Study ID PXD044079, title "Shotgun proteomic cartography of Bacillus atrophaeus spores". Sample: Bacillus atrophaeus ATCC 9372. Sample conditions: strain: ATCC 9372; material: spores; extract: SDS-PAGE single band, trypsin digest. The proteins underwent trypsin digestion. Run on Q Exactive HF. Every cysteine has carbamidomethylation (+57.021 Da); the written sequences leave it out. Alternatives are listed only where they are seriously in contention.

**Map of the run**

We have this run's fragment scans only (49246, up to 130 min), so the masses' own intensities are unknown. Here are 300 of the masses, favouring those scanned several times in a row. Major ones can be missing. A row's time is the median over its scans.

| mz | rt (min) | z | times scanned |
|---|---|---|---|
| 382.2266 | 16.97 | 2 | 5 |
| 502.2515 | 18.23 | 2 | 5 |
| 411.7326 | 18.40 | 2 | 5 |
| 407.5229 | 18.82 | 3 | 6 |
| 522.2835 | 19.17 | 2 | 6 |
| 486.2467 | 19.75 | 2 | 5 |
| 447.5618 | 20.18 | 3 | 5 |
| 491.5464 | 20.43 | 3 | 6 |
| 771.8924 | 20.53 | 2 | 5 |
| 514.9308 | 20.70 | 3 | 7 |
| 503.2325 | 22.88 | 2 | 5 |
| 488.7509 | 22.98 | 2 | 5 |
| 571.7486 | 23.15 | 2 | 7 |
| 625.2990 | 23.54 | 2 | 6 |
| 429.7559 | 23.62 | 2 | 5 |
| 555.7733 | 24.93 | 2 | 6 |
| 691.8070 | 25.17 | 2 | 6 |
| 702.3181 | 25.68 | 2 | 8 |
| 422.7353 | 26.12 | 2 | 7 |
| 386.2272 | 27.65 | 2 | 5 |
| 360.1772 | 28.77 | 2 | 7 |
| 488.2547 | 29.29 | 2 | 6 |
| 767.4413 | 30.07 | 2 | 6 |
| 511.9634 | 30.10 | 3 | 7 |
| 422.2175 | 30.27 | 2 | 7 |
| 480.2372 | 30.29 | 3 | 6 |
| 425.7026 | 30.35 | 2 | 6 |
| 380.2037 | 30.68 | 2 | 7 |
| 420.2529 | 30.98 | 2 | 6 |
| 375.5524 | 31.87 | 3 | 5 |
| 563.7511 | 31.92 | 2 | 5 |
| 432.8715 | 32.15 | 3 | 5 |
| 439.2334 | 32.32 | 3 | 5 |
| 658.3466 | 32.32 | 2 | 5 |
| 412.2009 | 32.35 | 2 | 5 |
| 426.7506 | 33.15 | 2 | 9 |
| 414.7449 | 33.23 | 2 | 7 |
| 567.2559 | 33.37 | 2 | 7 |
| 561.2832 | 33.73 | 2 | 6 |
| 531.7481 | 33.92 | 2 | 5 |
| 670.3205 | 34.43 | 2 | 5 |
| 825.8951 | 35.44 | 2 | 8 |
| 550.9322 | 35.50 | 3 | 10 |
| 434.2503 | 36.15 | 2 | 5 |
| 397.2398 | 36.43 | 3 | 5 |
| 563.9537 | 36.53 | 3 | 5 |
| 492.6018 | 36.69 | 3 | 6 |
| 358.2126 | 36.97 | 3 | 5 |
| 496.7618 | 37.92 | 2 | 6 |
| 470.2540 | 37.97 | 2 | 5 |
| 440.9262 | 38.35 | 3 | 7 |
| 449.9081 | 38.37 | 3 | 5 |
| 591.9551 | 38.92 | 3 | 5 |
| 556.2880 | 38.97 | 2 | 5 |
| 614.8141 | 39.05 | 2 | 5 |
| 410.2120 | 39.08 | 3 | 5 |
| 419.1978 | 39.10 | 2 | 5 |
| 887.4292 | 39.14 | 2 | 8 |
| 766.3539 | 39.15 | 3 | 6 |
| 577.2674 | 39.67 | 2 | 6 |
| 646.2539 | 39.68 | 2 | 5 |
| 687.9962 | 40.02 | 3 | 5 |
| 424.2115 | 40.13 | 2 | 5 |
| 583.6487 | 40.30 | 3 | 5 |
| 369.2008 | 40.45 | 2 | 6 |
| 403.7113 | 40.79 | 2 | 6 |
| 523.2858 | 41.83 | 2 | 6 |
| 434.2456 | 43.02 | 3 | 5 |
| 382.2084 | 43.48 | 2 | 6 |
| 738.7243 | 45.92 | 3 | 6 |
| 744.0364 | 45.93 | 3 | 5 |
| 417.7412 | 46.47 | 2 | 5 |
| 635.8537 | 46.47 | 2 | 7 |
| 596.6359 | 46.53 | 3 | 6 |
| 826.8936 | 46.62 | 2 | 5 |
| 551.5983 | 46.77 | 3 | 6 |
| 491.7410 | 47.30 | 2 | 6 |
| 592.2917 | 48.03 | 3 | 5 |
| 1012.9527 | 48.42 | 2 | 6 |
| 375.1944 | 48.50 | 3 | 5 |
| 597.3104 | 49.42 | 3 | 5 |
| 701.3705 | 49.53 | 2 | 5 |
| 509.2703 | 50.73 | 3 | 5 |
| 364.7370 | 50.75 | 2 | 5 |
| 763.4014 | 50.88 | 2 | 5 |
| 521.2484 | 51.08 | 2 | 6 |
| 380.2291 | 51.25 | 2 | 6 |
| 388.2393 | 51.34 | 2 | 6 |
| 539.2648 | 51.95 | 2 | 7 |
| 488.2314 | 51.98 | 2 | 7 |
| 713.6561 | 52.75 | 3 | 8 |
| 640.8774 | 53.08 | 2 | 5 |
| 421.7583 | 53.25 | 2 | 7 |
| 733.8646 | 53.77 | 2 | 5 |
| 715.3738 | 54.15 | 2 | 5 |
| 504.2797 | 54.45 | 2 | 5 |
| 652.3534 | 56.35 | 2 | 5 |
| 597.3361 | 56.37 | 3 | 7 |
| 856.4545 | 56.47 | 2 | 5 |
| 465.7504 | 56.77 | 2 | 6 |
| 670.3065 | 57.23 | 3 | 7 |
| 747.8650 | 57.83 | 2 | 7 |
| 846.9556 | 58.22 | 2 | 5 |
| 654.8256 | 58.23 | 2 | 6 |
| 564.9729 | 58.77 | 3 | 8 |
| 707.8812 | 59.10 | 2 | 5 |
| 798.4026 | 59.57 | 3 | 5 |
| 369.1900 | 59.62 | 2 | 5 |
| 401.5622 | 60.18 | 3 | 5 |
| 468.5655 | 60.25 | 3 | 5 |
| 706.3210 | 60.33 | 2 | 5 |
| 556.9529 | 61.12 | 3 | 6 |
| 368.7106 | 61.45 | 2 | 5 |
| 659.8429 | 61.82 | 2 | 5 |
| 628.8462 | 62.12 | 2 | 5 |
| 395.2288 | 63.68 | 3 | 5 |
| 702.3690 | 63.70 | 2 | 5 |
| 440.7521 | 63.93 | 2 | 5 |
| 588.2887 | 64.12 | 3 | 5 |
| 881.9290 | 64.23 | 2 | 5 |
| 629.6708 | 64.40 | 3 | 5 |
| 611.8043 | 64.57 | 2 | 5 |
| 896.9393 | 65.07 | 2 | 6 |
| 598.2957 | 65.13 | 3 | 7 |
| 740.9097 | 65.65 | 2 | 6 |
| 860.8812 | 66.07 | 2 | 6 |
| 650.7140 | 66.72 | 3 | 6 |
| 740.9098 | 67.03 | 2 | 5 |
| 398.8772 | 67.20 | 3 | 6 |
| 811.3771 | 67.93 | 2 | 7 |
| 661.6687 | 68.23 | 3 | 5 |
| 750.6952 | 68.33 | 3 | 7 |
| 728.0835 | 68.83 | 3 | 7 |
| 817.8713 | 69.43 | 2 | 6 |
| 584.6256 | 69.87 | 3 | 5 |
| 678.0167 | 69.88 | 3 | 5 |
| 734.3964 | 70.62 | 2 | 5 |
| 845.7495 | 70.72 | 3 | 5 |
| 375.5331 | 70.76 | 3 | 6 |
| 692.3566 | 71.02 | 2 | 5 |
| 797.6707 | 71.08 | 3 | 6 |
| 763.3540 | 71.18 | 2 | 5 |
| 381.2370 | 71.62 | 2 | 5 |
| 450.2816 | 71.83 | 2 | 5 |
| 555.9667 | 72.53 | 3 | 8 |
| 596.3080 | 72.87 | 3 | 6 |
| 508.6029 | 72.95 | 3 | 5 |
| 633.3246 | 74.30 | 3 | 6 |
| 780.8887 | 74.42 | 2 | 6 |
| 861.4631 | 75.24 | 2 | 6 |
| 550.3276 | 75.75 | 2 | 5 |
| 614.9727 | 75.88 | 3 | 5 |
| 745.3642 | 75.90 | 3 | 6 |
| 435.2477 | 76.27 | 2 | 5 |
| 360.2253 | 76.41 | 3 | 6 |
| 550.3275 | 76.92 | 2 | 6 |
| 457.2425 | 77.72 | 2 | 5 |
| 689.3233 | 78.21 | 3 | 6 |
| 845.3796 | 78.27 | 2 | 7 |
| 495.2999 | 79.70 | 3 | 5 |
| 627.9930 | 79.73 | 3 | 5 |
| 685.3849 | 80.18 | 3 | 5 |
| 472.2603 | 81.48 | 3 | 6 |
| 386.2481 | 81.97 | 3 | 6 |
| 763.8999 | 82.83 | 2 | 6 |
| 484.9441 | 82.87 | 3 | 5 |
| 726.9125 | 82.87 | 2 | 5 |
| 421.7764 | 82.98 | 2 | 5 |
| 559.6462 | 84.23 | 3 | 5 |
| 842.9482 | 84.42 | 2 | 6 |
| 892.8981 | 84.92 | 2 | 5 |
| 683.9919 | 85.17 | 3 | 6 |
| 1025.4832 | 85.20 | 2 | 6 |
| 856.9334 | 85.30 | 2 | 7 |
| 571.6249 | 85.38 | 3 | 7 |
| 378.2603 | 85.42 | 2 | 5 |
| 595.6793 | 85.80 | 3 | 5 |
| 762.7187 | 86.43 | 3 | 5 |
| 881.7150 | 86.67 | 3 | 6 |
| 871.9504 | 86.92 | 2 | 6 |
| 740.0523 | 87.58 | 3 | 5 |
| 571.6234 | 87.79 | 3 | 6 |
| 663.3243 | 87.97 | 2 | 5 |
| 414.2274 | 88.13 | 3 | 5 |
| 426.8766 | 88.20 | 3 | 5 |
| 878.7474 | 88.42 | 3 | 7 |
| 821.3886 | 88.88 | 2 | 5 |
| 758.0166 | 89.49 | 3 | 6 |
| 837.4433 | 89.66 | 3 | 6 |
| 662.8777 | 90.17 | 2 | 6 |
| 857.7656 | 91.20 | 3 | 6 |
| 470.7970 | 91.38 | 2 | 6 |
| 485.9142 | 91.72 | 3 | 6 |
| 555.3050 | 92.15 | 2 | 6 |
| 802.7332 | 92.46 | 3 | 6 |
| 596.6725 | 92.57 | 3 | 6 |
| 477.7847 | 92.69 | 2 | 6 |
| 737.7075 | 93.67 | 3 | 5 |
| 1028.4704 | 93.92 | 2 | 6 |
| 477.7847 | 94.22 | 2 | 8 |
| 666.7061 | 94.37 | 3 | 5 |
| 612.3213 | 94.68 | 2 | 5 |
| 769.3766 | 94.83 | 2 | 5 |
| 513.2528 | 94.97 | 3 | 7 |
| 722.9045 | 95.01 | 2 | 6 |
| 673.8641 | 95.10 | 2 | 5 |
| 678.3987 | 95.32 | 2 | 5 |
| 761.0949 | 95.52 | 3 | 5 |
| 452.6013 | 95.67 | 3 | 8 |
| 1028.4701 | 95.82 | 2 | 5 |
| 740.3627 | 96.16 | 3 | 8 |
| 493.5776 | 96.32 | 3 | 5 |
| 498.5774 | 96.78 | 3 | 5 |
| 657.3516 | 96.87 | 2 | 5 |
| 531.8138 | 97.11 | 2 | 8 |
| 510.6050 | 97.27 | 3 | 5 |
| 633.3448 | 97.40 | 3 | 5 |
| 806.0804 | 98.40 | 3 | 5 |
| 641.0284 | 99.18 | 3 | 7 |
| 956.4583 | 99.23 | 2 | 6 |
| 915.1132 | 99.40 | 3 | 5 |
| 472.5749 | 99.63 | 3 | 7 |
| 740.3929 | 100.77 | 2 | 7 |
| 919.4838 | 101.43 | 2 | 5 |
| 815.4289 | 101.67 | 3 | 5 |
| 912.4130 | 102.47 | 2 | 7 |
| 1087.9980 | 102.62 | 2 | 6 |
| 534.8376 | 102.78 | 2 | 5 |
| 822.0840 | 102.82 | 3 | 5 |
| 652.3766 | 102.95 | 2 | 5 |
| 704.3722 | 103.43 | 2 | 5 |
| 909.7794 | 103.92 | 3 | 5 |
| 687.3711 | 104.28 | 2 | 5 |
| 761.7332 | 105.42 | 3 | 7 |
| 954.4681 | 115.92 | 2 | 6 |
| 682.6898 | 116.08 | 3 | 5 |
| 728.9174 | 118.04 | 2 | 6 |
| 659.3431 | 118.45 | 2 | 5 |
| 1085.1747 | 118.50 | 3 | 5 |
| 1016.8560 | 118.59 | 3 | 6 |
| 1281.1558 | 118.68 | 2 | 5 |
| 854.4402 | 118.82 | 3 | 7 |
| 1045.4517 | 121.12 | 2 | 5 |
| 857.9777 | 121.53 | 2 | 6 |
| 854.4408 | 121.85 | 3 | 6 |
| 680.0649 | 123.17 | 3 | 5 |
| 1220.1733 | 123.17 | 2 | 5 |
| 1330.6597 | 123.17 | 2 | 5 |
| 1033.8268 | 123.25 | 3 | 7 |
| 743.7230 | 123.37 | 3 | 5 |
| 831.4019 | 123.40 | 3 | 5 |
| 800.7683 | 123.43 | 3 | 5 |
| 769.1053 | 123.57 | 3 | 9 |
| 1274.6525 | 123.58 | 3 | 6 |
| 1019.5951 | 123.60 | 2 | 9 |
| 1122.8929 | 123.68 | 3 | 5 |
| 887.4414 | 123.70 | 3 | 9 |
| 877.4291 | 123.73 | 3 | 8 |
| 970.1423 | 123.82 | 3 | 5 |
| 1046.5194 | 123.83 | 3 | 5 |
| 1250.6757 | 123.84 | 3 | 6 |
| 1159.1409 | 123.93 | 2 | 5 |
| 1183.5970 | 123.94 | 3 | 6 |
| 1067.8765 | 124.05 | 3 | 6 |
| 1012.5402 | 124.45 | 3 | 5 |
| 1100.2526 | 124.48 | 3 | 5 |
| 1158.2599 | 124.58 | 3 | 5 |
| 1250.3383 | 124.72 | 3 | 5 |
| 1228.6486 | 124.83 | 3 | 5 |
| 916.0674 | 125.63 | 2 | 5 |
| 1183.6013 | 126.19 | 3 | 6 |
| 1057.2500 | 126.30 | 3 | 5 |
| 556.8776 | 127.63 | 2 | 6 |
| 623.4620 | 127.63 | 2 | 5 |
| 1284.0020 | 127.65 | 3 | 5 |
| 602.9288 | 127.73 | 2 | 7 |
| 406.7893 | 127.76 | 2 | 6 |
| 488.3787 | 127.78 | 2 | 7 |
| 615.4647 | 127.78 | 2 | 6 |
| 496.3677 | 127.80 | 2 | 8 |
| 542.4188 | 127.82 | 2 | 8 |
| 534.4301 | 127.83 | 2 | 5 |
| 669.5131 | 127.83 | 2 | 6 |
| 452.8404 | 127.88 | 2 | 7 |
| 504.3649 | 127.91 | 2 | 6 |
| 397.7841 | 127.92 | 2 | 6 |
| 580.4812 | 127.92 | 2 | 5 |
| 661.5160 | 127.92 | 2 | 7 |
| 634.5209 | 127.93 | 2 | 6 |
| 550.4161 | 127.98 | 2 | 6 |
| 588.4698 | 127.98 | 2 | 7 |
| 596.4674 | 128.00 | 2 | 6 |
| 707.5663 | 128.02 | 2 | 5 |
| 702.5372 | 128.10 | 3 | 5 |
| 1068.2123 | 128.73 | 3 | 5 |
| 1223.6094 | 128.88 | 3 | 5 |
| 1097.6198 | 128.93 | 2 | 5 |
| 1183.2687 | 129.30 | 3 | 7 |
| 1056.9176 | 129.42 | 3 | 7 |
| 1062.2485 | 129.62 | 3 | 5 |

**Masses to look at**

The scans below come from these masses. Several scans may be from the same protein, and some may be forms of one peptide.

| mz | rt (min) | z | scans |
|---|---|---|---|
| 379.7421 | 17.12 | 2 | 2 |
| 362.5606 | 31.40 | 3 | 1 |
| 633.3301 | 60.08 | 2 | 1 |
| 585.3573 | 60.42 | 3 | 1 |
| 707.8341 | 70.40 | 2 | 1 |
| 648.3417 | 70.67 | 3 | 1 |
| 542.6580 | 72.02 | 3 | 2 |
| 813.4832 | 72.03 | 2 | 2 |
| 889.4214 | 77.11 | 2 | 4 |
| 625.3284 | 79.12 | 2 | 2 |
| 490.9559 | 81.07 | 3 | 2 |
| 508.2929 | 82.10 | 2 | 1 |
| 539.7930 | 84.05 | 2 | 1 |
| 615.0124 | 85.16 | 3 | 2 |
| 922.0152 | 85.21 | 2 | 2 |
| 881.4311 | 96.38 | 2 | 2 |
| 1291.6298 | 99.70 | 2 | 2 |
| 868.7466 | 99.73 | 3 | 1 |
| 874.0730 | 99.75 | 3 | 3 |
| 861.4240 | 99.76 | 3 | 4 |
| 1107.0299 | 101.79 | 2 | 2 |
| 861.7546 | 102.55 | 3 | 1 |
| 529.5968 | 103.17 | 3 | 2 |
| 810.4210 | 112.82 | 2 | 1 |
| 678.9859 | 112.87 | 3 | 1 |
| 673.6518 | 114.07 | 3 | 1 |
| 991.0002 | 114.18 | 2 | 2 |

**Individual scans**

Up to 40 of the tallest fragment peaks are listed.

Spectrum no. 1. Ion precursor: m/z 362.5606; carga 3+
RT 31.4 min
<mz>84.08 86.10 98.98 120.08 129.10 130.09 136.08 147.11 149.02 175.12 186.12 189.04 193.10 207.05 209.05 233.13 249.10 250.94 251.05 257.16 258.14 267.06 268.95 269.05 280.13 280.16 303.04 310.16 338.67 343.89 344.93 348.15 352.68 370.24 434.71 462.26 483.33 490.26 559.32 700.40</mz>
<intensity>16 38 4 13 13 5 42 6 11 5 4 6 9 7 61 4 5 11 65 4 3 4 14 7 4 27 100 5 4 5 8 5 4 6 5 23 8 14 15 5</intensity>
Sequence: GKIIAITNQK (highly likely)
From: AAA domain-containing protein (BATR1942_18565, A0ABN3ZGC7)
Assigned peaks: {"imm K-NH3": 84.08, "imm L/I": 86.10, "y1-H2O": 129.10, "y1-NH3": 130.09, "y1": 147.11, "b2": 186.12, "y2-H2O": 257.16, "y2-NH3": 258.14, "b5": 483.33, "y4": 490.26}

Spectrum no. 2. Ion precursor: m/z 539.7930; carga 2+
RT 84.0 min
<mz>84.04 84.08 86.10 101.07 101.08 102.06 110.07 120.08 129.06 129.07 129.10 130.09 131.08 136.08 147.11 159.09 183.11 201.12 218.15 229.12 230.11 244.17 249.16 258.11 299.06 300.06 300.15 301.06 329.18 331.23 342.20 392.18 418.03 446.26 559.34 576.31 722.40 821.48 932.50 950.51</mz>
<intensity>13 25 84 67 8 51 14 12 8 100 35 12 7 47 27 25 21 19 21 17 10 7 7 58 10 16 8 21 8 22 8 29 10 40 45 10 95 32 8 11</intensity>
Sequence: GAEVYLDLAK (almost certain)
From: AAA domain-containing protein (BATR1942_18565, A0ABN3ZGC7)
Assigned peaks: {"imm E-H2O": 84.04, "imm K-NH3": 84.08, "imm L/I": 86.10, "a2": 101.07, "imm E": 102.06, "b2": 129.07, "y1-H2O": 129.10, "y1-NH3": 130.09, "imm Y": 136.08, "y1": 147.11, "y2-NH3": 201.12, "y2": 218.15, "int(EV)": 229.12, "a3": 230.11, "b3": 258.11, "int(AEV)": 300.15, "y3": 331.23, "int(LDL)": 342.20, "int(EVY)": 392.18, "y4": 446.26, "y5": 559.34, "y6": 722.40, "y7": 821.48, "y8-H2O": 932.50, "y8": 950.51}

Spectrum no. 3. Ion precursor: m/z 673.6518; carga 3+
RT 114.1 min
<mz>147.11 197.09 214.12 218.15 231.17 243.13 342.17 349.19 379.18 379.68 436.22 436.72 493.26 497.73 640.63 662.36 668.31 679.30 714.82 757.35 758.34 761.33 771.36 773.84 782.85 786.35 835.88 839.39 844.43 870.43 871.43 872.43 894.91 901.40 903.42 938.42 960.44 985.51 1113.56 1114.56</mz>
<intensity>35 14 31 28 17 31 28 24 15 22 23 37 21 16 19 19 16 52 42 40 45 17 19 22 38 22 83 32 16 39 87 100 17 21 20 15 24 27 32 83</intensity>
Sequence: VNQIGTLTETFDAIEMAK with a calcium ion in place of two protons (+37.947 Da) (unlocalised) (about even)
From: Enolase (eno, A0ABN3ZFQ3), if the peptide is right
Assigned peaks: {"y1": 147.11, "b2-NH3": 197.09, "b2": 214.12, "y2": 218.15, "b3": 342.17, "y3": 349.19, "y17+++": 640.63, "y14-H2O++": 773.84, "y14++": 782.85, "y15++": 839.39, "y16-NH3++": 894.91, "y16++": 903.42, "y17++": 960.44}

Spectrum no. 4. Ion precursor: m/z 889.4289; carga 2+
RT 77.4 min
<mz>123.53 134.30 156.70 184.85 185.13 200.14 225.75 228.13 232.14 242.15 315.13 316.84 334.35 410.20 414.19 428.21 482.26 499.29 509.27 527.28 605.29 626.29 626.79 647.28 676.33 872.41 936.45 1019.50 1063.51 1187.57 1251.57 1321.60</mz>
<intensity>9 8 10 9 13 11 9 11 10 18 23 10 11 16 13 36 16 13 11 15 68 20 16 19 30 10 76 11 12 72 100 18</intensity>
Sequence: LAGADVPAM[Oxidation]PYAPTMEK (highly likely)
From: Branched-chain alpha-keto acid dehydrogenase E1 subunit (BATR1942_10325, A0ABM5LYK0)
Assigned peaks: {"b2": 185.13, "b3": 242.15, "int(AGAD)": 315.13, "b5-H2O": 410.20, "b5": 428.21, "b6-H2O": 509.27, "b6": 527.28, "y5": 605.29, "y11++": 626.29, "int(PAM[Oxidation]PYA)": 647.28, "y6": 676.33, "y8": 936.45, "y11-CH4SO": 1187.57, "y11": 1251.57}

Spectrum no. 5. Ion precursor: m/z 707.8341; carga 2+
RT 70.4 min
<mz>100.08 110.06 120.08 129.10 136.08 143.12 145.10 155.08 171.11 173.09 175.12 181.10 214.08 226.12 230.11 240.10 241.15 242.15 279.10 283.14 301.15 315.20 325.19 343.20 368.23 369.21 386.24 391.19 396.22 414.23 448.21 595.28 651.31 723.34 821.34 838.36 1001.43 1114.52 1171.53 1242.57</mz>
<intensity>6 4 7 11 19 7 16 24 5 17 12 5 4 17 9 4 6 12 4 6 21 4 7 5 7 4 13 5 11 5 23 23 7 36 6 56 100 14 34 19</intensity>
Sequence: ATAGLYDQFGSER (almost certain)
From: Branched-chain alpha-keto acid dehydrogenase E1 subunit (BATR1942_10325, A0ABM5LYK0)
Assigned peaks: {"imm F": 120.08, "imm Y": 136.08, "int(GL-CO)": 143.12, "a2": 145.10, "b2-H2O": 155.08, "int(GL)": 171.11, "b2": 173.09, "y1": 175.12, "b3-H2O": 226.12, "int(TAG)": 230.11, "int(AGL)": 242.15, "int(YD)": 279.10, "b4-H2O": 283.14, "b4": 301.15, "int(TAGL)": 343.20, "a5": 386.24, "y3": 391.19, "b5-H2O": 396.22, "b5": 414.23, "y4": 448.21, "y5": 595.28, "y6": 723.34, "y7-NH3": 821.34, "y7": 838.36, "y8": 1001.43, "y9": 1114.52, "y10": 1171.53, "y11": 1242.57}

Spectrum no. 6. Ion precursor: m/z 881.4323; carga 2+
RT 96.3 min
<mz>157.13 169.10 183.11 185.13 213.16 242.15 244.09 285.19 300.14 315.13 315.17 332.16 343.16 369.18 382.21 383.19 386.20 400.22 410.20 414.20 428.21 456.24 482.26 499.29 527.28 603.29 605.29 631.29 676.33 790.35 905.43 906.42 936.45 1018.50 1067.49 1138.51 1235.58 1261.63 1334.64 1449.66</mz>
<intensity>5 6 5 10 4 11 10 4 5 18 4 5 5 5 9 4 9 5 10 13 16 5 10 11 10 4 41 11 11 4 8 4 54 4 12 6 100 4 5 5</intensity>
Relative to scan 4, the neutral mass is about 15.99 Da lighter. The peaks in common include that scan's b2, b3, b5, b6, y5, y6 and y8. Shifted by that mass: that scan's y11 to 1235.58.
Sequence: LAGADVPAMPYAPTMEK (almost certain)
From: Branched-chain alpha-keto acid dehydrogenase E1 subunit (BATR1942_10325, A0ABM5LYK0)
Assigned peaks: {"a2": 157.13, "int(PA)": 169.10, "b2": 185.13, "b3": 242.15, "int(GAD)": 244.09, "int(PAM)": 300.14, "int(AGAD)": 315.13, "int(PYA)": 332.16, "int(GADV)": 343.16, "int(ADVP)": 383.19, "a5": 400.22, "b5-H2O": 410.20, "b5": 428.21, "a6": 499.29, "b6": 527.28, "y5": 605.29, "int(PAMPYA)": 631.29, "y6": 676.33, "y8": 936.45, "y9": 1067.49, "y10": 1138.51, "y11": 1235.58, "y12": 1334.64, "y13": 1449.66}

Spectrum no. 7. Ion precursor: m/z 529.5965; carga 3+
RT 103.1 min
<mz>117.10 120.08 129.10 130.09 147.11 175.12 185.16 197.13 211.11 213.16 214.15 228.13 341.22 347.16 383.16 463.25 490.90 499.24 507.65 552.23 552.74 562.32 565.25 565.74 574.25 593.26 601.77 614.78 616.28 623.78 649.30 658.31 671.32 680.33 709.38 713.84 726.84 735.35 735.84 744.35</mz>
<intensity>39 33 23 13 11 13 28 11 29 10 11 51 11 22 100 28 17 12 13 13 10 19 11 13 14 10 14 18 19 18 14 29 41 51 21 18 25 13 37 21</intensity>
Sequence: VQLVGDDLFVTNTK and a calcium ion in place of two protons (+37.947 Da), position not fixed by the fragments (highly likely)
From: Enolase (eno, A0ABN3ZFQ3)
Assigned peaks: {"imm F": 120.08, "y1-H2O": 129.10, "y1-NH3": 130.09, "y1": 147.11, "int(LV-CO)": 185.16, "b2-NH3": 211.11, "int(LV)": 213.16, "b2": 228.13, "b3": 341.22, "y4": 463.25, "y5": 562.32, "y10-H2O++": 565.25, "y10-H2O++ isotope": 565.74, "y10++": 574.25, "y11-H2O++": 614.78, "y11++": 623.78, "y12-H2O++": 671.32, "y12++": 680.33, "y6": 709.38, "y13-H2O++": 735.35, "y13-NH3++": 735.84, "y13++": 744.35}

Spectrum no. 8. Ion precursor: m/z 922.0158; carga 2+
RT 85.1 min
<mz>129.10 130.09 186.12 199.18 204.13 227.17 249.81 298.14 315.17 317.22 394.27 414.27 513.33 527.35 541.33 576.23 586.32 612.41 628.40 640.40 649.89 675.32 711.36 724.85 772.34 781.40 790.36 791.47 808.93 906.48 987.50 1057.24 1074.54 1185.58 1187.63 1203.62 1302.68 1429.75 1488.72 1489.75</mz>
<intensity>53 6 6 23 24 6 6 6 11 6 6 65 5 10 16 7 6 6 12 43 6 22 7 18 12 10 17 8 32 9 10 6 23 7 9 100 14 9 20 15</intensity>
Sequence: LIKGEVPAEDYTLPIGK (almost certain)
From: Branched-chain alpha-keto acid dehydrogenase E1 subunit (BATR1942_10325, A0ABM5LYK0)
Assigned peaks: {"y1-H2O": 129.10, "y1-NH3": 130.09, "y2-H2O": 186.12, "a2": 199.18, "y2": 204.13, "b2": 227.17, "int(PAE)": 298.14, "int(KGE)": 315.17, "y3": 317.22, "b4-H2O": 394.27, "y4": 414.27, "y5": 527.35, "b5": 541.33, "a6": 612.41, "y6": 628.40, "b6": 640.40, "y7": 791.47, "y15++": 808.93, "y8": 906.48, "y11": 1203.62, "y12": 1302.68, "b13": 1429.75}

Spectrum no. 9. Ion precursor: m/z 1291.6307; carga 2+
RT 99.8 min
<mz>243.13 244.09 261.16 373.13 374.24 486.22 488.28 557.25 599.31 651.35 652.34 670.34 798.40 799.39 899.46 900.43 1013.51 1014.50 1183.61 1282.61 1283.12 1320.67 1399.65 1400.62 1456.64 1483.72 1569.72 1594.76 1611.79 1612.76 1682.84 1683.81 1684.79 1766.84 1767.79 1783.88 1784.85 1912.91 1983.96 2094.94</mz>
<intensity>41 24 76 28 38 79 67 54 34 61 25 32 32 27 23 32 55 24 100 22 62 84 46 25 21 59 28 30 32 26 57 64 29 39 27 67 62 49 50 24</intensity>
Sequence: IEDQLAETAQYHGINTFYNLNK (almost certain)
From: Enolase (eno, A0ABN3ZFQ3)
Assigned peaks: {"b2": 243.13, "int(DQ)": 244.09, "y2": 261.16, "int(EDQ)": 373.13, "y3": 374.24, "b4": 486.22, "y4": 488.28, "b5": 599.31, "y5": 651.35, "b6-H2O": 652.34, "b6": 670.34, "y6": 798.40, "b7": 799.39, "y7": 899.46, "b8": 900.43, "y8": 1013.51, "y10": 1183.61, "parent-H2O++": 1282.61, "parent-NH3++": 1283.12, "y11": 1320.67, "b12": 1399.65, "b13": 1456.64, "y12": 1483.72, "y13-NH3": 1594.76, "y13": 1611.79, "y14": 1682.84, "b15": 1683.81, "b16-H2O": 1766.84, "b16-NH3": 1767.79, "y15": 1783.88, "b16": 1784.85, "y16": 1912.91, "y17": 1983.96, "b18": 2094.94}

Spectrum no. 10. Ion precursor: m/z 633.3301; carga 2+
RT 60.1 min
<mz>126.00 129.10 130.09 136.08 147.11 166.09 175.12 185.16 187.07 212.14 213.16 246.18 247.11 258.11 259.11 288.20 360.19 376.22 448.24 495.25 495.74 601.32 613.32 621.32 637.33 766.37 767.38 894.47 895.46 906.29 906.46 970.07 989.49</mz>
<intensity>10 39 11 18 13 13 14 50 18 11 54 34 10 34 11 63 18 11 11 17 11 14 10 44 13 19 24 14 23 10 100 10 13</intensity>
Sequence: IVM[Oxidation]PSTPYDVK (highly likely)
From: Branched-chain alpha-keto acid dehydrogenase E1 subunit (BATR1942_10325, A0ABM5LYK0)
Assigned peaks: {"y1-H2O": 129.10, "y1-NH3": 130.09, "imm Y": 136.08, "y1": 147.11, "a2": 185.16, "b2": 213.16, "y2": 246.18, "int(VM[Oxidation])": 247.11, "b3": 360.19, "y5": 621.32, "y8": 906.46, "y9-CH4SO": 989.49}

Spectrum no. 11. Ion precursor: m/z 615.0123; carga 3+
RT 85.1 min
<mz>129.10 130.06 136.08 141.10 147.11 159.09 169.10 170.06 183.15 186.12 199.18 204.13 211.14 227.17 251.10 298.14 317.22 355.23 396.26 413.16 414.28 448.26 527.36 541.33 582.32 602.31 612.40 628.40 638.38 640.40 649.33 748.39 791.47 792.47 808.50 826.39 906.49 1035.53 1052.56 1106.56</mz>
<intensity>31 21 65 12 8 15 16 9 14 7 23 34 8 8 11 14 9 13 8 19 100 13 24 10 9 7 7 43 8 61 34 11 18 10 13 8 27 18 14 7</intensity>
Same neutral mass as scan 8, in a different charge state and at about the same time. Shared peaks include that scan's b6, y2, y3, y4, y5, y6, y7 and y8.
Sequence: LIKGEVPAEDYTLPIGK (almost certain)
From: Branched-chain alpha-keto acid dehydrogenase E1 subunit (BATR1942_10325, A0ABM5LYK0)
Assigned peaks: {"y1-H2O": 129.10, "imm Y": 136.08, "int(PA-CO)": 141.10, "y1": 147.11, "int(PA)": 169.10, "int(LP-CO)": 183.15, "y2-H2O": 186.12, "a2": 199.18, "y2": 204.13, "int(LP)": 211.14, "b2": 227.17, "int(PAE)": 298.14, "y3": 317.22, "y4-H2O": 396.26, "int(PAED)": 413.16, "y4": 414.28, "y5": 527.36, "b5": 541.33, "y11++": 602.31, "a6": 612.40, "y6": 628.40, "b6": 640.40, "y7": 791.47, "b8": 808.50, "y8": 906.49, "y9": 1035.53, "b10": 1052.56, "y10": 1106.56}

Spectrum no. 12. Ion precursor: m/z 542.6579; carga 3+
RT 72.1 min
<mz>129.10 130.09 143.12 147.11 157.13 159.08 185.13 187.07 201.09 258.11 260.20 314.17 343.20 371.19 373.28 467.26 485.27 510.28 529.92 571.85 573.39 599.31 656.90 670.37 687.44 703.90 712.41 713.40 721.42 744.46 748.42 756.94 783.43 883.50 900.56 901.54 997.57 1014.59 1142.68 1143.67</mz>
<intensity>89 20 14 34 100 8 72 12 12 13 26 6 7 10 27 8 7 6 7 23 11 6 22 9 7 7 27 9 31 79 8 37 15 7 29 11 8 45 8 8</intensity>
Sequence: LAEGIKNGVGNSILIK (almost certain)
From: Enolase (eno, A0ABN3ZFQ3)
Assigned peaks: {"y1-H2O": 129.10, "y1-NH3": 130.09, "y1": 147.11, "a2": 157.13, "int(EG-CO)": 159.08, "b2": 185.13, "int(EG)": 187.07, "int(AE)": 201.09, "int(AEG)": 258.11, "y2": 260.20, "b3": 314.17, "a4": 343.20, "b4": 371.19, "y3": 373.28, "y11++": 571.85, "y5": 573.39, "y13++": 656.90, "y6": 687.44, "y14-H2O++": 712.41, "y14++": 721.42, "y7": 744.46, "y15-NH3++": 748.42, "y15++": 756.94, "b8": 783.43, "y9": 900.56, "y10-NH3": 997.57, "y10": 1014.59, "y11": 1142.68, "y11 isotope": 1143.67}

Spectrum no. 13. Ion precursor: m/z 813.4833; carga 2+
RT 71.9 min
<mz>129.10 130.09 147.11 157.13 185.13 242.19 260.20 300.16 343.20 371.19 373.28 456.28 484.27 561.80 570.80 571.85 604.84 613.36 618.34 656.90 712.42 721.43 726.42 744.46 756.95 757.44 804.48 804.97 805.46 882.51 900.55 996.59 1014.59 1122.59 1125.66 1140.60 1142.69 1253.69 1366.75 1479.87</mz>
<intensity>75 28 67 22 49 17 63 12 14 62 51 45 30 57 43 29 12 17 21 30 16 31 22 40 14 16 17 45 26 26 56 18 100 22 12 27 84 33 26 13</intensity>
The same neutral mass as scan 12, in a different charge state and at about the same time. Recurring here: scan 12's y7, y9, y10, y11, y11++, y13++, y14++ and y15++.
Sequence: LAEGIKNGVGNSILIK (almost certain)
From: Enolase (eno, A0ABN3ZFQ3)
Assigned peaks: {"y1-H2O": 129.10, "y1-NH3": 130.09, "y1": 147.11, "a2": 157.13, "b2": 185.13, "y2-H2O": 242.19, "y2": 260.20, "a4": 343.20, "b4": 371.19, "y3": 373.28, "a5": 456.28, "b5": 484.27, "b12-H2O++": 561.80, "b12++": 570.80, "y11++": 571.85, "b13-H2O++": 618.34, "y13++": 656.90, "y14-H2O++": 712.42, "y14++": 721.43, "b7": 726.42, "y7": 744.46, "y15++": 756.95, "y15++ isotope": 757.44, "parent-H2O++": 804.48, "parent-NH3++": 804.97, "b9": 882.51, "y9": 900.55, "y10-H2O": 996.59, "y10": 1014.59, "b12-H2O": 1122.59, "y11-NH3": 1125.66, "b12": 1140.60, "y11": 1142.69, "b13": 1253.69, "b14": 1366.75, "b15": 1479.87}

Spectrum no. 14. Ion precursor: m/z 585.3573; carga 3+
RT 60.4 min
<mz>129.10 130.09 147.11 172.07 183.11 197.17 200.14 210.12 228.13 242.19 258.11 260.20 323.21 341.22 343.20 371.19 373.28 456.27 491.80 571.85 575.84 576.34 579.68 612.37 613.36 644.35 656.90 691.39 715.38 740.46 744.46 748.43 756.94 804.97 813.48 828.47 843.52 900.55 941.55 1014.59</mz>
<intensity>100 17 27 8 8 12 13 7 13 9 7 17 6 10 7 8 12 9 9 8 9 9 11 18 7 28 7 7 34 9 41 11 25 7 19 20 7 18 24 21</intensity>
Against scan 13, the neutral mass is about 128.10 Da heavier. Shared peaks include that scan's y2, y3, y7, y9, y10, y11++, y13++ and y15++. Shifted by that mass: scan 13's b5 to 612.37 (b6 here).
Sequence: KLAEGIKNGVGNSILIK (almost certain)
From: Enolase (eno, A0ABN3ZFQ3)
Assigned peaks: {"y1-H2O": 129.10, "y1-NH3": 130.09, "y1": 147.11, "int(NG)": 172.07, "b2": 242.19, "int(AEG)": 258.11, "y2": 260.20, "int(LAEG)": 371.19, "y3": 373.28, "b9++": 456.27, "y11++": 571.85, "parent-NH3+++": 579.68, "b6": 612.37, "y13++": 656.90, "b14++": 691.39, "b7": 740.46, "y7": 744.46, "y15-NH3++": 748.43, "y15++": 756.94, "y16-NH3++": 804.97, "y16++": 813.48, "y8": 843.52, "y9": 900.55, "y10": 1014.59}

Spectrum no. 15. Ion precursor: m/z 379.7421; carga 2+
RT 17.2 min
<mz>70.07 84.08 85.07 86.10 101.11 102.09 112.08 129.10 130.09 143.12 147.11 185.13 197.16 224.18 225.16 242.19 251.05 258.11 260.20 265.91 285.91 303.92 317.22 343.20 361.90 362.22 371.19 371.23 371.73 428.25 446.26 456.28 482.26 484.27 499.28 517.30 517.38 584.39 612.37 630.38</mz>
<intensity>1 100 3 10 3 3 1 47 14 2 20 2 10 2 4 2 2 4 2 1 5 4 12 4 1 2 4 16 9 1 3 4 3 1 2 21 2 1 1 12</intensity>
Compared with scan 14, this peptide measures about 995.58 Da lighter. Shared peaks include scan 14's b2, b6, y1 and y2.
Sequence: KLAEGIK (almost certain)
From: Enolase (eno, A0ABN3ZFQ3)
Assigned peaks: {"imm K-NH3": 84.08, "imm L/I": 86.10, "a1": 101.11, "y1-H2O": 129.10, "y1-NH3": 130.09, "y1": 147.11, "b2-H2O": 224.18, "b2-NH3": 225.16, "b2": 242.19, "int(AEG)": 258.11, "y2": 260.20, "y3": 317.22, "int(LAEG)": 371.19, "parent-NH3++": 371.23, "y4-H2O": 428.25, "y4": 446.26, "b5-NH3": 482.26, "b5": 499.28, "y5": 517.30, "b6": 612.37, "y6": 630.38}

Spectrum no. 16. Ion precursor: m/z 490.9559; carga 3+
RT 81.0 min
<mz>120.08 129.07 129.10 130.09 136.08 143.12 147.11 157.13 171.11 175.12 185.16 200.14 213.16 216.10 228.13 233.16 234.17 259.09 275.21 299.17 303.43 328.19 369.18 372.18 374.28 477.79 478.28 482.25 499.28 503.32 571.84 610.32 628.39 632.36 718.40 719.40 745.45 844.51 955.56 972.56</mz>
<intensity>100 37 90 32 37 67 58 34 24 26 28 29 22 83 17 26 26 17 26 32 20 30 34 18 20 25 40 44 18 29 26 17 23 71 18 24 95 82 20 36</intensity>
Sequence: TNLGIQVIEEVKK (almost certain)
From: AAA domain-containing protein (BATR1942_18565, A0ABN3ZGC7)
Assigned peaks: {"y1-H2O": 129.10, "y1-NH3": 130.09, "int(LG-CO)": 143.12, "y1": 147.11, "int(LG)": 171.11, "int(VI-CO)": 185.16, "int(NL-CO)": 200.14, "int(VI)": 213.16, "b2": 216.10, "int(NL)": 228.13, "int(EE)": 259.09, "y2": 275.21, "int(GIQ)": 299.17, "b4-NH3": 369.18, "int(IEE)": 372.18, "y3": 374.28, "y8-H2O++": 477.79, "y8-NH3++": 478.28, "b5-NH3": 482.25, "b5": 499.28, "y4": 503.32, "y10++": 571.84, "b6-NH3": 610.32, "y11++": 628.39, "y5": 632.36, "y6": 745.45, "y7": 844.51, "y8-NH3": 955.56, "y8": 972.56}

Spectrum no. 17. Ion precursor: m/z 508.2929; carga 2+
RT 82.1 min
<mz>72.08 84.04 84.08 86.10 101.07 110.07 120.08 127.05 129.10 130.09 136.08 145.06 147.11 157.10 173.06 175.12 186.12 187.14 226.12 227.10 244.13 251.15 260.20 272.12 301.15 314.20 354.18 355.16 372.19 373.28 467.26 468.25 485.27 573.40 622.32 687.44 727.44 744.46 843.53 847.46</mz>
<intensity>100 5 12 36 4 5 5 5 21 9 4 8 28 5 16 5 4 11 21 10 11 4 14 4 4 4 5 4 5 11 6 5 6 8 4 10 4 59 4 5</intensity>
Against scan 12, the neutral mass is about 610.38 Da lighter. Recurring here: scan 12's y1, y2, y3, y5, y6 and y7. Shifted by that mass: that scan's b8 to 173.06 (b2 here).
Sequence: N[Deamidated]GVGNSILIK (almost certain)
From: Enolase (eno, A0ABN3ZFQ3)
Assigned peaks: {"imm V": 72.08, "imm K-NH3": 84.08, "imm L/I": 86.10, "y1-H2O": 129.10, "y1-NH3": 130.09, "a2": 145.06, "y1": 147.11, "int(GV)": 157.10, "b2": 173.06, "a3": 244.13, "y2": 260.20, "b3": 272.12, "int(SIL)": 314.20, "int(GNSI)": 372.19, "y3": 373.28, "y5": 573.40, "y6": 687.44, "y7-NH3": 727.44, "y7": 744.46, "y8": 843.53}

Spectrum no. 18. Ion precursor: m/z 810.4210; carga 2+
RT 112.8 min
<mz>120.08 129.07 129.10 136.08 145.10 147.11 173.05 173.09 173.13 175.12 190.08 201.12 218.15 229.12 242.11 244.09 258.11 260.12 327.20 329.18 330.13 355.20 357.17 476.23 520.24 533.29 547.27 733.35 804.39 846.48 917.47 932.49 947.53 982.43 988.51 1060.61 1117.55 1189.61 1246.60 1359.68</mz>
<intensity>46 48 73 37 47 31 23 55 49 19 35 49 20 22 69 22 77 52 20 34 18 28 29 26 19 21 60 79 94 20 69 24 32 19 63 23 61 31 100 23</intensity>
Sequence: GAEVYLDLAKEVAANG (highly likely)
From: AAA domain-containing protein (BATR1942_18565, A0ABN3ZGC7)
Assigned peaks: {"b2": 129.07, "imm Y": 136.08, "y2-NH3": 173.05, "y2": 190.08, "y3-NH3": 244.09, "b3": 258.11, "a4": 329.18, "b4": 357.17, "b5": 520.24, "b11": 1189.61}
Likely also present: TASIEEALAWAEEAK, charge 2, m/z 809.90; its peaks: y1 147.11, b2 173.09, y2 218.15, b3 260.12, y4 476.23, y5 547.27, y6 733.35, y7 804.39, y8 917.47, y9 988.51, y10 1117.55, y11 1246.60, y12 1359.68

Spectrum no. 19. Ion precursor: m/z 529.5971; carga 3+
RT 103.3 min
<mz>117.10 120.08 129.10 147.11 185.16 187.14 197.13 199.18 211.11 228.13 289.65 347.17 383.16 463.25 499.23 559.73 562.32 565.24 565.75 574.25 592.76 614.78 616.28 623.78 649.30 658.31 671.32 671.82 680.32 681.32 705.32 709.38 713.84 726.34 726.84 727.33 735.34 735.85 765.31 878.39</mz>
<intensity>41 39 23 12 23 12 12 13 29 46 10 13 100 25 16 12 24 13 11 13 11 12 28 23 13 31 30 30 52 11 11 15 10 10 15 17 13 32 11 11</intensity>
The same precursor as scan 7 and at about the same time. Shared peaks include that scan's b2, y1, y4, y5, y6, y10++, y11++ and y12++.
Sequence: VQLVGDDLFVTNTK with a calcium ion in place of two protons (+37.947 Da) (unlocalised) (highly likely)
From: Enolase (eno, A0ABN3ZFQ3)
Assigned peaks: {"imm F": 120.08, "y1-H2O": 129.10, "y1": 147.11, "b2-NH3": 211.11, "b2": 228.13, "y4": 463.25, "y5": 562.32, "y10-H2O++": 565.24, "y10++": 574.25, "y11-H2O++": 614.78, "y11++": 623.78, "y12-H2O++": 671.32, "y12-NH3++": 671.82, "y12++": 680.32, "y6": 709.38, "y13-H2O++": 735.34, "y13-NH3++": 735.85, "b7": 765.31, "b8": 878.39}

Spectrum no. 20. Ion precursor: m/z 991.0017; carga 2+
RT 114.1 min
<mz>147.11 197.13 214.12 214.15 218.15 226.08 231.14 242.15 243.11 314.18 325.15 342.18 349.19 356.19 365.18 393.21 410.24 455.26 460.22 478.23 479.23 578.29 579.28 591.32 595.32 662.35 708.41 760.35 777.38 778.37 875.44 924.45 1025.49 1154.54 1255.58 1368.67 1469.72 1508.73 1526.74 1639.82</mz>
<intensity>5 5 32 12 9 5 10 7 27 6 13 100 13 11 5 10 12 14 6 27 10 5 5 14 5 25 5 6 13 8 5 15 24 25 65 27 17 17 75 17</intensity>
Sequence: VNQIGTLTETFDAIEMAK (almost certain)
From: Enolase (eno, A0ABN3ZFQ3)
Assigned peaks: {"y1": 147.11, "b2": 214.12, "int(QI-CO)": 214.15, "y2": 218.15, "int(QI)": 242.15, "int(NQ)": 243.11, "a3": 314.18, "b3-NH3": 325.15, "b3": 342.18, "y3": 349.19, "int(NQI)": 356.19, "b4": 455.26, "y4-H2O": 460.22, "y4": 478.23, "y5": 591.32, "b6-H2O": 595.32, "y6": 662.35, "b7-H2O": 708.41, "y7-NH3": 760.35, "y7": 777.38, "y16-H2O++": 875.44, "y8": 924.45, "y9": 1025.49, "y10": 1154.54, "y11": 1255.58, "y12": 1368.67, "y13": 1469.72, "y14-H2O": 1508.73, "y14": 1526.74, "y15": 1639.82}

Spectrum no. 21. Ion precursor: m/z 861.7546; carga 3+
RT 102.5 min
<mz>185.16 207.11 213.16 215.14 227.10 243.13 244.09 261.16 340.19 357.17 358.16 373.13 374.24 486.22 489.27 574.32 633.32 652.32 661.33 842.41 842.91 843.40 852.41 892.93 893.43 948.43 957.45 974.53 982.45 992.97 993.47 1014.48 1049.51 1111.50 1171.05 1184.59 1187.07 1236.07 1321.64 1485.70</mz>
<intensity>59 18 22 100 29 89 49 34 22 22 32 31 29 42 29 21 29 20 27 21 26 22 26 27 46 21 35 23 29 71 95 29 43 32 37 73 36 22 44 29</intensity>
Compared with scan 9, this peptide measures about 1.00 Da heavier. Shared peaks include scan 9's b2, b4, y2 and y3. Moved by the same mass: that scan's y4 to 489.27, y10 to 1184.59, y11 to 1321.64.
Sequence: IEDQLAETAQYHGINTFYN[Deamidated]LNK (almost certain)
From: Enolase (eno, A0ABN3ZFQ3)
Assigned peaks: {"a2": 215.14, "b2": 243.13, "int(DQ)": 244.09, "y2": 261.16, "int(DQL)": 357.17, "b3": 358.16, "int(EDQ)": 373.13, "y3": 374.24, "b4": 486.22, "y4": 489.27, "y5": 652.32, "y11++": 661.33, "b15++": 842.41, "b15++ isotope": 842.91, "b16++": 892.93, "b16++ isotope": 893.43, "y16-H2O++": 948.43, "y16++": 957.45, "y17++": 992.97, "y17++ isotope": 993.47, "y8": 1014.48, "y18++": 1049.51, "y20++": 1171.05, "y10": 1184.59, "y11": 1321.64}

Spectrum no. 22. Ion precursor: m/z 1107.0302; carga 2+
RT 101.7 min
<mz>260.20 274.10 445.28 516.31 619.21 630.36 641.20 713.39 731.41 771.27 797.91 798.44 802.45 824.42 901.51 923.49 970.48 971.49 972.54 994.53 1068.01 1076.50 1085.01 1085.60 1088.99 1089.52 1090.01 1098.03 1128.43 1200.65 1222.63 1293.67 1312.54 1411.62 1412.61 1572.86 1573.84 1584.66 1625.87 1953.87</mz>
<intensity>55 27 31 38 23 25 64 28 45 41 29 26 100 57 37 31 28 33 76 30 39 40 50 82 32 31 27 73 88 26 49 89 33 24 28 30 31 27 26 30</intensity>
Sequence: SGETEDSTIADIAVATNAGQIK plus a sodium ion in place of a proton (+21.982 Da), site not determined (highly likely)
From: Enolase (eno, A0ABN3ZFQ3)
Assigned peaks: {"y2": 260.20, "b3": 274.10, "y4": 445.28, "y5": 516.31, "y6": 630.36, "b6": 641.20, "y7-H2O": 713.39, "y7": 731.41, "y8": 802.45, "y9": 901.51, "y19++": 970.48, "y10": 972.54, "parent-H2O++": 1098.03, "b11": 1128.43, "y12": 1200.65, "b13": 1312.54, "b14": 1411.62, "y16": 1572.86, "b20": 1953.87}

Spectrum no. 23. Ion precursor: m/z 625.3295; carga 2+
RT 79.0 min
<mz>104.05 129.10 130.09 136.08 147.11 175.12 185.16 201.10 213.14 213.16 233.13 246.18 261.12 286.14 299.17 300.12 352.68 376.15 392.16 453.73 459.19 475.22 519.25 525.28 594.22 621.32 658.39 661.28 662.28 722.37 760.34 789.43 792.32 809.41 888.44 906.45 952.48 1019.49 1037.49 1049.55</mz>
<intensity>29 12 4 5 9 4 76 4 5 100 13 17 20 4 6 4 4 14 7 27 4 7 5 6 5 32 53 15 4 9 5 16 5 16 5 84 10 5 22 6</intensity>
Compared with scan 10, the neutral mass is about 16.00 Da lighter. The peaks in common include scan 10's b2, y1, y2, y5 and y8.
Sequence: IVMPSTPYDVK (almost certain)
From: Branched-chain alpha-keto acid dehydrogenase E1 subunit (BATR1942_10325, A0ABM5LYK0)
Assigned peaks: {"imm M": 104.05, "y1-H2O": 129.10, "y1-NH3": 130.09, "imm Y": 136.08, "y1": 147.11, "a2": 185.16, "b2": 213.16, "int(PY-CO)": 233.13, "y2": 246.18, "int(PY)": 261.12, "int(PST)": 286.14, "y6-H2O++": 352.68, "int(PYD)": 376.15, "y8++": 453.73, "int(PYDV)": 475.22, "y9++": 519.25, "y5": 621.32, "int(PSTPYD)": 661.28, "y6": 722.37, "y7": 809.41, "y8-H2O": 888.44, "y8": 906.45, "y9-H2O": 1019.49, "y9": 1037.49}
Likely also present: SDPYMPLSSVR, charge 2, m/z 626.31; its peaks: y1 175.12, b3 300.12, b5 594.22, y6 658.39, y7 789.43, y9 1049.55

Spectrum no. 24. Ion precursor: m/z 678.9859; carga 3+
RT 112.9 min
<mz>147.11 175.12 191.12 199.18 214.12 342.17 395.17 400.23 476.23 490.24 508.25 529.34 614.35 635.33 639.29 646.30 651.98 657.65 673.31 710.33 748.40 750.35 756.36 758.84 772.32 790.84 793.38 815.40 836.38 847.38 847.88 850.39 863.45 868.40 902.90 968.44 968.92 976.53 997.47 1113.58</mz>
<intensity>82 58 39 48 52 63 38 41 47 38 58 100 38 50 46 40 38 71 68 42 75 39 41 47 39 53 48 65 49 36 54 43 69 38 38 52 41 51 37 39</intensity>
Sequence: VNQIGTLTETFDAIEM[Oxidation]AK + a potassium ion in place of a proton (+37.956 Da) (site open) (less likely)
From: Enolase (eno, A0ABN3ZFQ3), if the peptide is right
Assigned peaks: {"y1": 147.11, "b2": 214.12, "b3": 342.17, "parent-CH4SO+++": 657.65, "parent-NH3+++": 673.31, "y14-CH4SO++": 758.84, "y14++": 790.84, "y7": 793.38, "y15++": 847.38, "y15++ isotope": 847.88, "y16-NH3++": 902.90, "y17++": 968.44}

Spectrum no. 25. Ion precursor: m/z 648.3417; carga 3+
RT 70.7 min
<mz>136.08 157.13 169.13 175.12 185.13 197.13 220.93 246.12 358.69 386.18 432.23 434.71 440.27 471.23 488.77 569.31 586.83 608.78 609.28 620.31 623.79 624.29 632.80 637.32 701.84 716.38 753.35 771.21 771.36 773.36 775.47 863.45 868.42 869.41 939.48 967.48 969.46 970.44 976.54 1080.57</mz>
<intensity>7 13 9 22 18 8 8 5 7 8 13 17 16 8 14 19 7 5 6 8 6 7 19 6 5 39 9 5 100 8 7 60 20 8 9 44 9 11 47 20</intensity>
Sequence: AAIRDEDPVLFFEHKR (almost certain)
From: Branched-chain alpha-keto acid dehydrogenase E1 subunit (BATR1942_10325, A0ABM5LYK0)
Assigned peaks: {"int(AI-CO)": 157.13, "int(PV-CO)": 169.13, "y1": 175.12, "int(AI)": 185.13, "int(PV)": 197.13, "y5++": 358.69, "b7++": 386.18, "y6++": 432.23, "b8++": 434.71, "y3": 440.27, "y7++": 488.77, "y4": 569.31, "y9++": 586.83, "y5": 716.38, "b7-H2O": 753.35, "b7": 771.36, "y6": 863.45, "b8": 868.42, "b9": 967.48, "y7": 976.54, "b10": 1080.57}

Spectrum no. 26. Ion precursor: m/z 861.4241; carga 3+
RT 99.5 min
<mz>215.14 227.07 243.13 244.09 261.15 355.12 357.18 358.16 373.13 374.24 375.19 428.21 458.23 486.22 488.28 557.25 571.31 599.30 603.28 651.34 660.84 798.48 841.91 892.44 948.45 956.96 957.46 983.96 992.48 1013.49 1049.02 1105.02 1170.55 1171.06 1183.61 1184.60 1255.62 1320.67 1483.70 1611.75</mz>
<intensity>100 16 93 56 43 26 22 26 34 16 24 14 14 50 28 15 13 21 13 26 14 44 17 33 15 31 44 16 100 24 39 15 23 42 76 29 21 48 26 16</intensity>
The same neutral mass as scan 9, in a different charge state and at about the same time. The peaks in common include that scan's y2, y3, y4, y5, y8, y10, y11 and y12.
Sequence: IEDQLAETAQYHGINTFYNLNK (almost certain)
From: Enolase (eno, A0ABN3ZFQ3)
Assigned peaks: {"a2": 215.14, "b2": 243.13, "int(DQ)": 244.09, "y2": 261.15, "int(EDQ-H2O)": 355.12, "int(DQL)": 357.18, "b3": 358.16, "int(EDQ)": 373.13, "y3": 374.24, "int(DQLA)": 428.21, "a4": 458.23, "b4": 486.22, "y4": 488.28, "a5": 571.31, "b5": 599.30, "y5": 651.34, "y11++": 660.84, "y14++": 841.91, "y15++": 892.44, "y16-NH3++": 948.45, "y16++": 956.96, "b17-H2O++": 957.46, "y17-NH3++": 983.96, "y17++": 992.48, "y8": 1013.49, "y18++": 1049.02, "b19++": 1105.02, "y20++": 1170.55, "y20++ isotope": 1171.06, "y10": 1183.61, "y11": 1320.67, "y12": 1483.70}

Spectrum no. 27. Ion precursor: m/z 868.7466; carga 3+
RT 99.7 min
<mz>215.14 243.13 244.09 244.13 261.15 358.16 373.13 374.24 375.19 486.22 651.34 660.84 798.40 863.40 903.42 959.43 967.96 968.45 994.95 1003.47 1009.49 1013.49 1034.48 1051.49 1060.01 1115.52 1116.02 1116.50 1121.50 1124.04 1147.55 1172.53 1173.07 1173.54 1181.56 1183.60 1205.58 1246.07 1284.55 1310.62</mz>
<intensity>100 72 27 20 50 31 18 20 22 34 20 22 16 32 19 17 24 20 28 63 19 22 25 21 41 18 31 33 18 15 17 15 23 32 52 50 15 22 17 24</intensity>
Against scan 26, the neutral mass is about 21.97 Da heavier. The peaks in common include scan 26's b3, b4, y2, y3, y5, y8, y10 and y11++. Shifted by that mass, divided by the ion's charge: scan 26's b19++ to 1116.02, y16++ to 967.96, y17++ to 1003.47, y18++ to 1060.01, y20++ to 1181.56.
Sequence: IEDQLAETAQYHGINTFYNLNK, carrying a sodium ion in place of a proton (+21.982 Da) at an undetermined site (highly likely)
From: Enolase (eno, A0ABN3ZFQ3)
Assigned peaks: {"a2": 215.14, "b2": 243.13, "int(DQ)": 244.09, "y2-NH3": 244.13, "y2": 261.15, "b3": 358.16, "int(EDQ)": 373.13, "y3": 374.24, "b4": 486.22, "y5": 651.34, "y11++": 660.84, "y6": 798.40, "y16-NH3++": 959.43, "y16++": 967.96, "b17-H2O++": 968.45, "y17-NH3++": 994.95, "y17++": 1003.47, "y8": 1013.49, "y18-NH3++": 1051.49, "y18++": 1060.01, "y19-NH3++": 1115.52, "b19++": 1116.02, "b10": 1121.50, "y19++": 1124.04, "b20++": 1172.53, "y20-NH3++": 1173.07, "y20++": 1181.56, "y10": 1183.60, "y21++": 1246.07, "b11": 1284.55}

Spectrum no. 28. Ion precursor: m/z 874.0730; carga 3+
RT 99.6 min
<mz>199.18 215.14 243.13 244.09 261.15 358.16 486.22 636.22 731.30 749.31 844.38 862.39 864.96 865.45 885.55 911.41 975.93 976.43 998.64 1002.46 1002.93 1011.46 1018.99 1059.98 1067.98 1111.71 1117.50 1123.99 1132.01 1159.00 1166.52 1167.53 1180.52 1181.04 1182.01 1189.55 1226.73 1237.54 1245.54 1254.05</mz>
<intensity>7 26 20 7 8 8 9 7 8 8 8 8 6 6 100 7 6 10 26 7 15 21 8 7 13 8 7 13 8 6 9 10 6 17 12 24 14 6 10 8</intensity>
Sequence: IEDQLAETAQYHGINTFYNLNK and a calcium ion in place of two protons (+37.947 Da), position not fixed by the fragments (about even)
From: Enolase (eno, A0ABN3ZFQ3), if the peptide is right
Assigned peaks: {"a2": 215.14, "b2": 243.13, "int(DQ)": 244.09, "y2": 261.15, "b3": 358.16, "b4": 486.22, "y16++": 975.93, "b17-H2O++": 976.43, "y17-NH3++": 1002.93, "y17++": 1011.46, "y18++": 1067.98, "b19++": 1123.99, "y19++": 1132.01, "b20++": 1180.52, "y20-NH3++": 1181.04, "y20++": 1189.55, "b21++": 1237.54, "y21-NH3++": 1245.54, "y21++": 1254.05}

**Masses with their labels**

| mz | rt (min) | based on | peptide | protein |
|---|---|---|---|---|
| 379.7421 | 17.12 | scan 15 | KLAEGIK | eno |
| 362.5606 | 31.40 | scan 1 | GKIIAITNQK | AAA domain-containing protein (A0ABN3ZGC7) |
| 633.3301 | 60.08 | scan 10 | IVM[Oxidation]PSTPYDVK | Branched-chain alpha-keto acid dehydrogenase E1 subunit (A0ABM5LYK0) |
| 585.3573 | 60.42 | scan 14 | KLAEGIKNGVGNSILIK | eno |
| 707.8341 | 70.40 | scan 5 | ATAGLYDQFGSER | Branched-chain alpha-keto acid dehydrogenase E1 subunit (A0ABM5LYK0) |
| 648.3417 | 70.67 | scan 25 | AAIRDEDPVLFFEHKR | Branched-chain alpha-keto acid dehydrogenase E1 subunit (A0ABM5LYK0) |
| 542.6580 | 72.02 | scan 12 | LAEGIKNGVGNSILIK | eno |
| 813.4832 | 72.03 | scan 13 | LAEGIKNGVGNSILIK | eno |
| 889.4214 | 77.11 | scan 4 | LAGADVPAM[Oxidation]PYAPTMEK | Branched-chain alpha-keto acid dehydrogenase E1 subunit (A0ABM5LYK0) |
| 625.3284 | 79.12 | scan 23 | IVMPSTPYDVK | Branched-chain alpha-keto acid dehydrogenase E1 subunit (A0ABM5LYK0) |
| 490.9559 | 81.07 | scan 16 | TNLGIQVIEEVKK | AAA domain-containing protein (A0ABN3ZGC7) |
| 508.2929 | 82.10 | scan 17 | N[Deamidated]GVGNSILIK | eno |
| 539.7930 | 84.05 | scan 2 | GAEVYLDLAK | AAA domain-containing protein (A0ABN3ZGC7) |
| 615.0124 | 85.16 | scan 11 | LIKGEVPAEDYTLPIGK | Branched-chain alpha-keto acid dehydrogenase E1 subunit (A0ABM5LYK0) |
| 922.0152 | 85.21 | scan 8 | LIKGEVPAEDYTLPIGK | Branched-chain alpha-keto acid dehydrogenase E1 subunit (A0ABM5LYK0) |
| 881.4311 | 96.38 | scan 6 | LAGADVPAMPYAPTMEK | Branched-chain alpha-keto acid dehydrogenase E1 subunit (A0ABM5LYK0) |
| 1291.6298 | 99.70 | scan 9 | IEDQLAETAQYHGINTFYNLNK | eno |
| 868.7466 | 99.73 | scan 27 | IEDQLAETAQYHGINTFYNLNK with a sodium ion in place of a proton (+21.982 Da) (unlocalised) | eno |
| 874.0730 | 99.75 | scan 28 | IEDQLAETAQYHGINTFYNLNK and a calcium ion in place of two protons (+37.947 Da), position not fixed by the fragments (only a guess) | eno, if the peptide is right |
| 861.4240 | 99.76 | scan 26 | IEDQLAETAQYHGINTFYNLNK | eno |
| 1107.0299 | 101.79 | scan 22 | SGETEDSTIADIAVATNAGQIK with a sodium ion in place of a proton (+21.982 Da) (unlocalised) | eno |
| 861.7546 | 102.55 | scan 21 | IEDQLAETAQYHGINTFYN[Deamidated]LNK | eno |
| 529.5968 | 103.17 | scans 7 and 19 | VQLVGDDLFVTNTK plus a calcium ion in place of two protons (+37.947 Da), site not determined | eno |
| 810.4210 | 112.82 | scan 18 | GAEVYLDLAKEVAANG | AAA domain-containing protein (A0ABN3ZGC7) |
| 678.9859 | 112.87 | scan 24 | VNQIGTLTETFDAIEM[Oxidation]AK + a potassium ion in place of a proton (+37.956 Da) (site open) (only a guess) | eno, if the peptide is right |
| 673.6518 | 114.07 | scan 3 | VNQIGTLTETFDAIEMAK with a calcium ion in place of two protons (+37.947 Da) (unlocalised) (only a guess) | eno, if the peptide is right |
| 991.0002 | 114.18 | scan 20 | VNQIGTLTETFDAIEMAK | eno |

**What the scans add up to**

- Scans 1, 2, 16 and 18: 4 peptides of AAA domain-containing protein (BATR1942_18565, A0ABN3ZGC7). These scans cover residues 2-11, 190-202 and 238-253 of its 253 residues.
- Scans 4, 5, 6, 8, 10, 11, 23 and 25: 5 peptides of Branched-chain alpha-keto acid dehydrogenase E1 subunit (BATR1942_10325, A0ABM5LYK0). These scans cover residues 40-52, 145-155, 160-175, 179-195 and 292-308 of its 327 residues.
- Scans 7, 9, 12, 13, 14, 15, 17, 19, 20, 21, 22, 26 and 27: 8 peptides of Enolase (eno, A0ABN3ZFQ3). These scans cover residues 309-357, 369-390 and 409-430 of its 430 residues. Scans 3, 24 and 28 may belong here too.